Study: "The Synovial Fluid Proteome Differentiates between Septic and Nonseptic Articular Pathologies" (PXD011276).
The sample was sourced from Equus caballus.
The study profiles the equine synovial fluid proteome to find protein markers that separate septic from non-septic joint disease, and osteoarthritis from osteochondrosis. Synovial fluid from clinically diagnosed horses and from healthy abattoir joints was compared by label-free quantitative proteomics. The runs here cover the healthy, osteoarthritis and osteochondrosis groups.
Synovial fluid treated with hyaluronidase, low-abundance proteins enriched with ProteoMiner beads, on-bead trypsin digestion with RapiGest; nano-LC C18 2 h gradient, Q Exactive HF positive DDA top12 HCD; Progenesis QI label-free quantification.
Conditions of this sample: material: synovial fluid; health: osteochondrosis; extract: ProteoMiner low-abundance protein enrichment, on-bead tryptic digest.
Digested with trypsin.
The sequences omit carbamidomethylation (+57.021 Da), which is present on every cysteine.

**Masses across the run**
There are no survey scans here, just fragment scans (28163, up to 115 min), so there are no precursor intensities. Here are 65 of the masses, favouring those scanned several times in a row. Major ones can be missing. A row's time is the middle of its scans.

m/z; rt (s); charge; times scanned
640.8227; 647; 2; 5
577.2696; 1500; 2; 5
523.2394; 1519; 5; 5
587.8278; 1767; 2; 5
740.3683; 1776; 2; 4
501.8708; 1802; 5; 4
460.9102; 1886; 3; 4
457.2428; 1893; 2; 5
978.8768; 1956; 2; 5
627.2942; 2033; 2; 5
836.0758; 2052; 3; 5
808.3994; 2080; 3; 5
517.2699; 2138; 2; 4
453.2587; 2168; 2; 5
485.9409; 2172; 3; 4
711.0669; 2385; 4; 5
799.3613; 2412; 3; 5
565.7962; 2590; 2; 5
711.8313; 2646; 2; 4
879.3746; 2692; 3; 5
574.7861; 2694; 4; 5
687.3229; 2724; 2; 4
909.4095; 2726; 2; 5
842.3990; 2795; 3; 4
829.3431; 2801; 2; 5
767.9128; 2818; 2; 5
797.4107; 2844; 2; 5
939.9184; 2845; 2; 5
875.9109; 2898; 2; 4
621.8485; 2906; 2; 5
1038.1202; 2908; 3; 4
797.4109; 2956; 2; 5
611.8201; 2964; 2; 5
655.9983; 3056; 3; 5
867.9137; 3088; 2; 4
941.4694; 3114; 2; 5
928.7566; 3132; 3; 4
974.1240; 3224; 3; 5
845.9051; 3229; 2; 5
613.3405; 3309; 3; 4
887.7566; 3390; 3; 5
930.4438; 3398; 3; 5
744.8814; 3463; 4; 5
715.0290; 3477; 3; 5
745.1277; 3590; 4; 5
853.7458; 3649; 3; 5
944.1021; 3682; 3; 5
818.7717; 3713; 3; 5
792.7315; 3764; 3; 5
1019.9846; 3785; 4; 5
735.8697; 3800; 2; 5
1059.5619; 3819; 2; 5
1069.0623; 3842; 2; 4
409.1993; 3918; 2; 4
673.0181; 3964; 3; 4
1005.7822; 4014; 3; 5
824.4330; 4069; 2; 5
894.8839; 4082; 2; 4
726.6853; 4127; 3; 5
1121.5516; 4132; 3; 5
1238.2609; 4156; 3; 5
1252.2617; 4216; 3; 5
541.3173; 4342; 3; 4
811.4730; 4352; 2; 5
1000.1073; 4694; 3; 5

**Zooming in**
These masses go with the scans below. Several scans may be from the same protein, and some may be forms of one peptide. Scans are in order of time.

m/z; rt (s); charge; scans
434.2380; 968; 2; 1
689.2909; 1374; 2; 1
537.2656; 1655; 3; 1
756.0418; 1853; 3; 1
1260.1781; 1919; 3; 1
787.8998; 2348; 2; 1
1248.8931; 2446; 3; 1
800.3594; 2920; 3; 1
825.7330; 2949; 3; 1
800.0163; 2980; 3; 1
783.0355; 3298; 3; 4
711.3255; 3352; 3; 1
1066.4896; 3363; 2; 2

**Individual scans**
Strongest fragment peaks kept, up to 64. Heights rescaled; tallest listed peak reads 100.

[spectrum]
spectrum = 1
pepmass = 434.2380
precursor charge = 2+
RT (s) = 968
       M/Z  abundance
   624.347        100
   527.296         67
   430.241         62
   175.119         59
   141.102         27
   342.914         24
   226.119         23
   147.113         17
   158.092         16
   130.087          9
Match: GSVPPPSAR [near certain]
Protein: Ceruloplasmin (CP, F6PQ46)
Ions assigned: y1-NH3 at 158.092, y1 at 175.119, b3-H2O at 226.119, y4 at 430.241, y5 at 527.296, y6 at 624.347

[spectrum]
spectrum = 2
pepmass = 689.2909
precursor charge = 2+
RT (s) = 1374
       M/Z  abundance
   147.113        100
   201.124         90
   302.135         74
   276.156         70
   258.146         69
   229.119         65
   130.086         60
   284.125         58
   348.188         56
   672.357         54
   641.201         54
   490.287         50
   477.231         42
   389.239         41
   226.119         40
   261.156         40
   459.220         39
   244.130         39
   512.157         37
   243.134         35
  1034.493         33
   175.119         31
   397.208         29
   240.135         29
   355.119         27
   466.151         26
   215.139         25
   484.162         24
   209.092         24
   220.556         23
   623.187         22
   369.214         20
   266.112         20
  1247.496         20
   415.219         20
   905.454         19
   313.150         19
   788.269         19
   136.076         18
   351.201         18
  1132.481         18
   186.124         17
Match: KDDEEFIESNK + an aluminium ion in place of three protons (+23.958 Da) (site open) [very likely]
Protein: Ceruloplasmin (CP, F6PQ46)
Ions assigned: y1-NH3 at 130.086, y1 at 147.113, b2-H2O at 226.119, b2 at 244.130, y2 at 261.156, y3 at 348.188, a3 at 355.119, y4-H2O at 459.220, y4 at 477.231, a4 at 484.162, b4 at 512.157, b5-H2O at 623.187, b5 at 641.201, b6 at 788.269

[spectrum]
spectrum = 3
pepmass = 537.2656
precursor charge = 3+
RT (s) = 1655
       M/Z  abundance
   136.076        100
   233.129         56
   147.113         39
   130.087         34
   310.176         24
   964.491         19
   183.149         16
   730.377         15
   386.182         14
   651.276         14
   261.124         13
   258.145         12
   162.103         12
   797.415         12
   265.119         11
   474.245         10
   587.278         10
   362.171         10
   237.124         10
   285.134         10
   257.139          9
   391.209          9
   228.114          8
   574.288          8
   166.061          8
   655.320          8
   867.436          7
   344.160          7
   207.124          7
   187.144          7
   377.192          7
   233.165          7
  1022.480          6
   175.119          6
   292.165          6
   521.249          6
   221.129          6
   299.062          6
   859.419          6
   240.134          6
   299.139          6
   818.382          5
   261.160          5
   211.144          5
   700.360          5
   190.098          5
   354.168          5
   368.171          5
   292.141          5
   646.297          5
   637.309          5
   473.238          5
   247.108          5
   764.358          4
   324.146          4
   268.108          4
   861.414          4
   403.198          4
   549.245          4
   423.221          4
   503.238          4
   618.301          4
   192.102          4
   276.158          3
Match: PYTFHPHGVTYYK [near certain]
Protein: Ceruloplasmin (CP, F6PQ46)
Ions assigned: y1-NH3 at 130.087, imm. Y at 136.076, y1 at 147.113, a2 at 233.129, y3++ at 237.124, int. GVT-H2O at 240.134, int. YT-H2O at 247.108, int. FH-CO at 257.139, int. GVT at 258.145, b2 at 261.124, int. YT at 265.119, int. FH at 285.134, int. PHG at 292.141, y2-H2O at 292.165, y2 at 310.176, b3-H2O at 344.160, b3 at 362.171, int. TFH-H2O at 368.171, int. TFH at 386.182, int. PHGV at 391.209, y3 at 473.238, int. YTFH at 549.245, y4 at 574.288, a5 at 618.301, b5 at 646.297, int. PHGVTY at 655.320, y6 at 730.377, y7 at 867.436, y8 at 964.491

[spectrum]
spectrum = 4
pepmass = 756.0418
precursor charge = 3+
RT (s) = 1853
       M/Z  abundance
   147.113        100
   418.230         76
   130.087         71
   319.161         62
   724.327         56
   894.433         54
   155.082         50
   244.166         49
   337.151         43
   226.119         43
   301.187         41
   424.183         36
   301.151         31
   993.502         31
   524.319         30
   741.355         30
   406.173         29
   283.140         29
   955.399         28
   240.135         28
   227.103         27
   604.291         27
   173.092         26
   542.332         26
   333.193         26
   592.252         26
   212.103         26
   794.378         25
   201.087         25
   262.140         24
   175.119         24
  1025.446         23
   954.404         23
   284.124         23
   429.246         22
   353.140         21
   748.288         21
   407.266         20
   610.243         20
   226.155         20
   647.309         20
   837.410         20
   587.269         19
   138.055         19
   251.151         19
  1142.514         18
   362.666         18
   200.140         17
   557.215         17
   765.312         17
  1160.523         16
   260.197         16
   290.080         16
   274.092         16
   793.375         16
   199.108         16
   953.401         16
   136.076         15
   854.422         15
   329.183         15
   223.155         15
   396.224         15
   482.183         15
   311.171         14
Match: KAEEEHLGVLGPQLHADVGDK with an aluminium ion in place of three protons (+23.958 Da); the site is not settled [very likely]
Protein: Ceruloplasmin (CP, F6PQ46)
Ions assigned: y1-NH3 at 130.087, y1 at 147.113, int. GP at 155.082, int. AE-CO at 173.092, b2 at 200.140, int. AE at 201.087, int. HL-CO at 223.155, int. PQ at 226.119, int. HL at 251.151, y2 at 262.140, int. GPQ at 283.140, y3-H2O at 301.151, a3 at 301.187, b3-H2O at 311.171, y3 at 319.161, b3 at 329.183, b6++ at 362.666, int. LGPQ at 396.224, y4 at 418.230, y5 at 557.215, b5 at 587.269, y6-H2O at 610.243, b6 at 724.327, y7-NH3 at 748.288, y7 at 765.312, b7 at 837.410, b8 at 894.433, b9 at 993.502, y11-H2O at 1142.514, y11 at 1160.523

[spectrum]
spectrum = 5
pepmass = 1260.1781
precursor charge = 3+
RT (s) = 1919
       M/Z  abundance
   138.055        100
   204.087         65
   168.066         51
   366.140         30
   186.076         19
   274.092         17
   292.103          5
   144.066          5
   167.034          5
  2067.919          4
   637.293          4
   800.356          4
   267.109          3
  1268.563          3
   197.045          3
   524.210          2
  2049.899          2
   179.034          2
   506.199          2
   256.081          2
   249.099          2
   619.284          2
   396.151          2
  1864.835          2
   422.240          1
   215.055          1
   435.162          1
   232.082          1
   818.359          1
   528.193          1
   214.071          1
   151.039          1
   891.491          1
Match: EHEGAIYPDN(HexNAc4Hex5NeuAc1)TTDFQK [very likely]
Protein: Ceruloplasmin (CP, F6PQ46)
Ions assigned: HexNAc fragment oxonium at 138.055, HexNAc fragment oxonium at 144.066, HexNAc-2H2O oxonium at 168.066, HexNAc-H2O oxonium at 186.076, HexNAc oxonium at 204.087, b2-H2O at 249.099, b2 at 267.109, NeuAc-H2O oxonium at 274.092, NeuAc oxonium at 292.103, HexHexNAc oxonium at 366.140, b3 at 396.151, y3 at 422.240, b4-H2O at 435.162, b5-H2O at 506.199, b5 at 524.210, Hex2HexNAc oxonium at 528.193, b6-H2O at 619.284, b6 at 637.293, b7 at 800.356, Y0 at 1864.835, Y1 at 2067.919

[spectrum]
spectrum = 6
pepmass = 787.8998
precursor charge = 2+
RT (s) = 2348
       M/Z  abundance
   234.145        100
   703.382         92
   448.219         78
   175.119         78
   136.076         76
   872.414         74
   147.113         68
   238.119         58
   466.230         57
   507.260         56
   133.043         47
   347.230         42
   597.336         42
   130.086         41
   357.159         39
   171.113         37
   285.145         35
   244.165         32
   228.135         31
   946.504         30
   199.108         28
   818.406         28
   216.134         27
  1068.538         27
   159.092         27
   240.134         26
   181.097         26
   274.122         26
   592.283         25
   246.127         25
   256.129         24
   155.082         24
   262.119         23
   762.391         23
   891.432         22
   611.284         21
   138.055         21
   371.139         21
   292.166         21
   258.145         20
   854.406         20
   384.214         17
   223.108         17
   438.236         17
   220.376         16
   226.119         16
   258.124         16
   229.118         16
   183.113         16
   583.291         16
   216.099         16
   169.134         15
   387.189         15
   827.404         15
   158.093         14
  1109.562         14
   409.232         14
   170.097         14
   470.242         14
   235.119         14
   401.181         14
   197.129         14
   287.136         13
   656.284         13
Match: EVGPT(-h2o)YKDPVCLSK [likely] / E(-h2o)VGPTYKDPVCLSK [long shot]
The doubt is over which residue is modified.
Protein: Ceruloplasmin (CP, F6PQ46)
Ions assigned (first sequence): y1-NH3 at 130.086, imm. C(cam) at 133.043, imm. Y at 136.076, y1 at 147.113, int. GP at 155.082, int. PV-CO at 169.134, int. PT(-h2o) at 181.097, int. PV at 197.129, y2-H2O at 216.134, b2 at 229.118, y2 at 234.145, int. GPT(-h2o) at 238.119, int. CL-CO at 246.127, a3 at 258.145, int. CL at 274.122, int. YK at 292.166, y3 at 347.230, int. PVC at 357.159, int. GPT(-h2o)Y at 401.181, a5 at 438.236, b5-H2O at 448.219, b5 at 466.230, int. PVCL at 470.242, y4 at 507.260, b6-H2O at 611.284, y6 at 703.382, y7 at 818.406, b8-H2O at 854.406, b8 at 872.414, y8 at 946.504, b10 at 1068.538, y9 at 1109.562

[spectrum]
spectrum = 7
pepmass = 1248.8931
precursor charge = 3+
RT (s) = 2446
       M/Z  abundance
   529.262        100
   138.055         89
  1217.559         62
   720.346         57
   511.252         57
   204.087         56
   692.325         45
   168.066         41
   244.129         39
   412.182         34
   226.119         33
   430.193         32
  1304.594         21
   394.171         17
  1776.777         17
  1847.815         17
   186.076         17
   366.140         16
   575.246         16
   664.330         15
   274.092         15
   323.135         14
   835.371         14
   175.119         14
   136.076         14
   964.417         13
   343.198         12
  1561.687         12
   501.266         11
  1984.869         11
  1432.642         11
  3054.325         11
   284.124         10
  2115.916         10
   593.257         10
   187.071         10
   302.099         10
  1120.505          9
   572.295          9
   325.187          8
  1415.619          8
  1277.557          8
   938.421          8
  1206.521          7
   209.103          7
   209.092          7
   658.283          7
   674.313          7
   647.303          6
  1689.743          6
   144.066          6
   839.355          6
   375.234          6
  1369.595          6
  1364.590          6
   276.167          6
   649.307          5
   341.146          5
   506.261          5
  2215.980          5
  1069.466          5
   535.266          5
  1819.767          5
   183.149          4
Match: ADDKVYPGEQYTYVMHASQEQSPGVEDANCVTR [near certain]
Protein: Ceruloplasmin (CP, F6PQ46)
Ions assigned: imm. Y at 136.076, y1 at 175.119, b2 at 187.071, int. HA at 209.103, int. DK at 244.129, y2 at 276.167, int. PGE at 284.124, b3 at 302.099, int. DKV at 343.198, y3 at 375.234, b4-H2O at 412.182, b4 at 430.193, a5 at 501.266, int. DKVY at 506.261, b5-H2O at 511.252, b5 at 529.262, y4 at 535.266, int. PGEQY at 575.246, y5 at 649.307, a6 at 664.330, b6-H2O at 674.313, b6 at 692.325, y6 at 720.346, y7 at 835.371, y8 at 964.417, y10 at 1120.505, y11 at 1217.559, y12 at 1304.594, y13-NH3 at 1415.619, y13 at 1432.642, y14 at 1561.687, y15 at 1689.743, y16 at 1776.777, y17 at 1847.815, y18 at 1984.869, y19 at 2115.916

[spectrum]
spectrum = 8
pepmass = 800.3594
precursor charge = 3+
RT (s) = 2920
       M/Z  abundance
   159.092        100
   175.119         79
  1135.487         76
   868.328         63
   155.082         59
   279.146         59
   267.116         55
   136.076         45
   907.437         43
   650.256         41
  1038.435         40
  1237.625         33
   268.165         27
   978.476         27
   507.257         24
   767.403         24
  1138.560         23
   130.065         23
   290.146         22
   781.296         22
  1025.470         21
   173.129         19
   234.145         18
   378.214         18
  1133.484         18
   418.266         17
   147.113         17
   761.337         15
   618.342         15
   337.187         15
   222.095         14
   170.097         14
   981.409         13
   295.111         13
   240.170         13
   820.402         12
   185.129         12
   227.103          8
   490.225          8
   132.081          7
Match: MYSVNGHAFGSLPGLSMCAEDR [very likely]
Protein: Ceruloplasmin (CP, F6PQ46)
Ions assigned: imm. Y at 136.076, int. PG at 155.082, y1 at 175.119, a2 at 267.116, int. LPG at 268.165, y2 at 290.146, b2 at 295.111, y4 at 490.225, y5 at 650.256, y6 at 781.296, y7 at 868.328, y8 at 981.409, y9 at 1038.435, b11-H2O at 1133.484, y10 at 1135.487

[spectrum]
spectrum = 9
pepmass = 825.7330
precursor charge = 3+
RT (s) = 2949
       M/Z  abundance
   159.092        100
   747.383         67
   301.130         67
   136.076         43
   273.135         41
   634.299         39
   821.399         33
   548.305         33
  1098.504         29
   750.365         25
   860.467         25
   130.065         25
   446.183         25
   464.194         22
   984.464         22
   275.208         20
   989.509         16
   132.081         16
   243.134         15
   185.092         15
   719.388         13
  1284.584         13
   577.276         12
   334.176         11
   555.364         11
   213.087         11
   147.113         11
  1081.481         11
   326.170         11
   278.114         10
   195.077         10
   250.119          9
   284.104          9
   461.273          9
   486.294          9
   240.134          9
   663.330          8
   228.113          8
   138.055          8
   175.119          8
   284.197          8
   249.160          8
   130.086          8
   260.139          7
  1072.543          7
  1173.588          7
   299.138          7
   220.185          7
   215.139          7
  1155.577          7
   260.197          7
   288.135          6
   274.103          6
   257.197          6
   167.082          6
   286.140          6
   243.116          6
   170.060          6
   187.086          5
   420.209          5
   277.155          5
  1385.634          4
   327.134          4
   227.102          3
Match: HYYIGIIETTWNYASDSGEKK [near certain]
Protein: Ceruloplasmin (CP, F6PQ46)
Ions assigned: y1-NH3 at 130.086, imm. Y at 136.076, y1 at 147.113, imm. W at 159.092, int. IE-CO at 215.139, int. IE at 243.134, int. YI-CO at 249.160, int. NY-CO at 250.119, y2-H2O at 257.197, int. TW-CO at 260.139, a2 at 273.135, int. ASD at 274.103, y2 at 275.208, int. YI at 277.155, int. NY at 278.114, int. IGI at 284.197, int. TW at 288.135, int. YY-CO at 299.138, b2 at 301.130, int. YY at 327.134, int. YIG at 334.176, b3-H2O at 446.183, y4 at 461.273, b3 at 464.194, y5 at 548.305, b4 at 577.276, b5 at 634.299, y6 at 663.330, a6 at 719.388, b6 at 747.383, y7 at 750.365, y8 at 821.399, b7 at 860.467, y9 at 984.464, b8 at 989.509, b9-H2O at 1072.543, y10-NH3 at 1081.481, y10 at 1098.504, b10-H2O at 1173.588, y11 at 1284.584, y12 at 1385.634

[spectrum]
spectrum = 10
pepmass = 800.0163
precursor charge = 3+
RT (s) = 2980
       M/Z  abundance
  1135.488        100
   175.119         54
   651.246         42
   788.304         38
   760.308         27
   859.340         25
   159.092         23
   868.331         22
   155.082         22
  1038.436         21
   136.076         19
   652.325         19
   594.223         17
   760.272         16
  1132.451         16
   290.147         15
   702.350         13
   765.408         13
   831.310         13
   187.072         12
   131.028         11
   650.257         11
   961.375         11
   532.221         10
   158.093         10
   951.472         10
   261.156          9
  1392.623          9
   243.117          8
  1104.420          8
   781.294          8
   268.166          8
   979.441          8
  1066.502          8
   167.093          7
Against scan 8, the neutral mass is about 1.03 Da lighter. Recurring here: that scan's y1, y2, y5, y6, y7, y9 and y10.
Match: M(ox)YSVN(-nh3)GHAFGSLPGLSMCAEDR [likely]
Protein: Ceruloplasmin (CP, F6PQ46), if the peptide is right
Ions assigned: imm. Y at 136.076, int. PG at 155.082, y1-NH3 at 158.093, y1 at 175.119, int. LPG at 268.166, y2 at 290.147, b10++ at 532.221, b5 at 594.223, y5 at 650.257, b6 at 651.246, a7 at 760.308, y6 at 781.294, b7 at 788.304, b8 at 859.340, y7 at 868.331, y9 at 1038.436, b11-H2O at 1132.451, y10 at 1135.488, y13 at 1392.623

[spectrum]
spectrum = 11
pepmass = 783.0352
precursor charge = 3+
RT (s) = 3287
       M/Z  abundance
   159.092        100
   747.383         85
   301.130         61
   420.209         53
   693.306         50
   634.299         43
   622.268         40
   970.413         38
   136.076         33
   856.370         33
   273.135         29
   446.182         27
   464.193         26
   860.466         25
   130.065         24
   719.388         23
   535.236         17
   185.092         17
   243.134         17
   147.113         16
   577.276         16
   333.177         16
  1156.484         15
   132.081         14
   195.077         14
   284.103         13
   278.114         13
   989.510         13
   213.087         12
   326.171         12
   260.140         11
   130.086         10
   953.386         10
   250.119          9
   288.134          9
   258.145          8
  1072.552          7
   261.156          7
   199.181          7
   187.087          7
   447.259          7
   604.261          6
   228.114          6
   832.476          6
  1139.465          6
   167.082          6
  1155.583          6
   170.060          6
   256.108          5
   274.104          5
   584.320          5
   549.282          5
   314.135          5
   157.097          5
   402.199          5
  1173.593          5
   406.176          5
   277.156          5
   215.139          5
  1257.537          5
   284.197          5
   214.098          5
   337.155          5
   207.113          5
Relative to scan 9, the neutral mass is about 128.09 Da lighter. Shared peaks include that scan's b2, b3, b4, b5, b6, b7, b8 and y1. Moved by the same mass: scan 9's y4 to 333.177 (y3 here), y5 to 420.209 (y4 here), y6 to 535.236 (y5 here), y7 to 622.268 (y6 here), y8 to 693.306 (y7 here).
Match: HYYIGIIETTWNYASDSGEK [near certain]
Protein: Ceruloplasmin (CP, F6PQ46)
Ions assigned: y1-NH3 at 130.086, imm. Y at 136.076, y1 at 147.113, imm. W at 159.092, int. IE-CO at 215.139, int. IE at 243.134, int. NY-CO at 250.119, y2-H2O at 258.145, int. TW-CO at 260.140, a2 at 273.135, int. ASD at 274.104, int. YI at 277.156, int. NY at 278.114, int. IGI at 284.197, int. TW at 288.134, b2 at 301.130, y3 at 333.177, y4-H2O at 402.199, y4 at 420.209, b3-H2O at 446.182, int. YIGI at 447.259, b3 at 464.193, y5 at 535.236, a4 at 549.282, b4 at 577.276, y6-H2O at 604.261, y6 at 622.268, b5 at 634.299, y7 at 693.306, a6 at 719.388, b6 at 747.383, a7 at 832.476, y8 at 856.370, b7 at 860.466, y9-NH3 at 953.386, y9 at 970.413, b8 at 989.510, b9-H2O at 1072.552, y10-NH3 at 1139.465, y10 at 1156.484, b10-H2O at 1173.593, y11 at 1257.537

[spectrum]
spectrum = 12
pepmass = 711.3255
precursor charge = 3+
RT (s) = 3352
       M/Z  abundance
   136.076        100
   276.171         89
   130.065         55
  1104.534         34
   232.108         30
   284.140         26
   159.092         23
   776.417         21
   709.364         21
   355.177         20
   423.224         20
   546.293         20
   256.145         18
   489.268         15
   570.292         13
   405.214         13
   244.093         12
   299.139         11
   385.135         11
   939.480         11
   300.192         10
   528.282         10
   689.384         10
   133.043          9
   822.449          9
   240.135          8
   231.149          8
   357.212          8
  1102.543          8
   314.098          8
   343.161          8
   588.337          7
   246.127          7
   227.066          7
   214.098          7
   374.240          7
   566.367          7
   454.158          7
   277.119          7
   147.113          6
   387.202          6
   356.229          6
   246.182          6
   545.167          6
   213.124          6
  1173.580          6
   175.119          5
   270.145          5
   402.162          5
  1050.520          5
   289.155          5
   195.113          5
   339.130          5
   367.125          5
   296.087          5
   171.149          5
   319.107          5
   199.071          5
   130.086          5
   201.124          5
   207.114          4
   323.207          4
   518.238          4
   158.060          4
Match: EDSACIPWAYYSTVDQVK [near certain]
Protein: Ceruloplasmin (CP, F6PQ46)
Ions assigned: y1-NH3 at 130.086, imm. C(cam) at 133.043, imm. Y at 136.076, y1 at 147.113, imm. W at 159.092, b2-H2O at 227.066, y2 at 246.182, b3-H2O at 314.098, int. SAC at 319.107, int. VDQ at 343.161, int. PWA at 355.177, y3-H2O at 356.229, y3-NH3 at 357.212, y3 at 374.240, b4-H2O at 385.135, y4 at 489.268, int. PWAY at 518.238, b5-H2O at 545.167, y5 at 588.337, y6 at 689.384, y7 at 776.417, y8 at 939.480, y9 at 1102.543, y10 at 1173.580

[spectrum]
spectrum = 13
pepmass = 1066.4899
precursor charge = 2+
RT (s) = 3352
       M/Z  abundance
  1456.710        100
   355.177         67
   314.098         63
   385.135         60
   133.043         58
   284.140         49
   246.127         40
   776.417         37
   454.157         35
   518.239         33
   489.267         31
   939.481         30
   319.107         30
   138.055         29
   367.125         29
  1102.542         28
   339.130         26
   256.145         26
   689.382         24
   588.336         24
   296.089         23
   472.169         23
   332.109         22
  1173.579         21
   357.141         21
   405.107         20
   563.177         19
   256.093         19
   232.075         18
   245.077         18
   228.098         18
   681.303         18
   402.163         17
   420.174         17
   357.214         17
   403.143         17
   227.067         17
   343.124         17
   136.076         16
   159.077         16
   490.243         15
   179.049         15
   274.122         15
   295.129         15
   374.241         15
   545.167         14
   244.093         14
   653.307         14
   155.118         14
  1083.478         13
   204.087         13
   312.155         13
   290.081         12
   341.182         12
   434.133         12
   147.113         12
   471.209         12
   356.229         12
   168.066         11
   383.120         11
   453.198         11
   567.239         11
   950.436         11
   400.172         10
Same neutral mass as scan 12, at another charge and at about the same time. Recurring here: that scan's y3, y4, y5, y6, y7, y8, y9 and y10.
Match: EDSACIPWAYYSTVDQVK [near certain]
Protein: Ceruloplasmin (CP, F6PQ46)
Ions assigned: imm. C(cam) at 133.043, imm. Y at 136.076, y1 at 147.113, b2-H2O at 227.067, b2 at 245.077, b3-H2O at 314.098, int. SAC at 319.107, b3 at 332.109, int. PWA at 355.177, y3-H2O at 356.229, y3-NH3 at 357.214, y3 at 374.241, b4-H2O at 385.135, b4 at 403.143, int. DSAC at 434.133, y4 at 489.267, int. PWAY at 518.239, b5-H2O at 545.167, b5 at 563.177, y5 at 588.336, int. PWAYY at 681.303, y6 at 689.382, y7 at 776.417, y8 at 939.481, y9 at 1102.542, y10 at 1173.579, y12 at 1456.710

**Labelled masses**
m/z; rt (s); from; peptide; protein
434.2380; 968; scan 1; GSVPPPSAR; Ceruloplasmin (F6PQ46)
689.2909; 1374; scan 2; KDDEEFIESNK and an aluminium ion in place of three protons (+23.958 Da), position not fixed by the fragments; Ceruloplasmin (F6PQ46)
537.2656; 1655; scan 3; PYTFHPHGVTYYK; Ceruloplasmin (F6PQ46)
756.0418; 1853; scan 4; KAEEEHLGVLGPQLHADVGDK plus an aluminium ion in place of three protons (+23.958 Da), site not determined; Ceruloplasmin (F6PQ46)
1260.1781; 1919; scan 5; EHEGAIYPDN(HexNAc4Hex5NeuAc1)TTDFQK; Ceruloplasmin (F6PQ46)
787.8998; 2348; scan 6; EVGPT(-h2o)YKDPVCLSK (site uncertain); Ceruloplasmin (F6PQ46)
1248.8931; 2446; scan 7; ADDKVYPGEQYTYVMHASQEQSPGVEDANCVTR; Ceruloplasmin (F6PQ46)
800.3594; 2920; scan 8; MYSVNGHAFGSLPGLSMCAEDR; Ceruloplasmin (F6PQ46)
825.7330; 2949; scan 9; HYYIGIIETTWNYASDSGEKK; Ceruloplasmin (F6PQ46)
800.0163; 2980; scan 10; M(ox)YSVN(-nh3)GHAFGSLPGLSMCAEDR (uncertain); Ceruloplasmin (F6PQ46), if the peptide is right
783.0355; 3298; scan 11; HYYIGIIETTWNYASDSGEK; Ceruloplasmin (F6PQ46)
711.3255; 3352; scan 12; EDSACIPWAYYSTVDQVK; Ceruloplasmin (F6PQ46)
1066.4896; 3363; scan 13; EDSACIPWAYYSTVDQVK; Ceruloplasmin (F6PQ46)

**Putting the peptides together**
- Scans 1, 2, 3, 4, 5, 6, 7, 8, 9, 11, 12 and 13: 11 peptides of Ceruloplasmin (CP, F6PQ46). These scans cover residues 22-42, 115-176, 258-279, 499-507, 523-536, 799-819, 868-885 and 945-955 of its 1066 residues. Scan 10 may belong here too.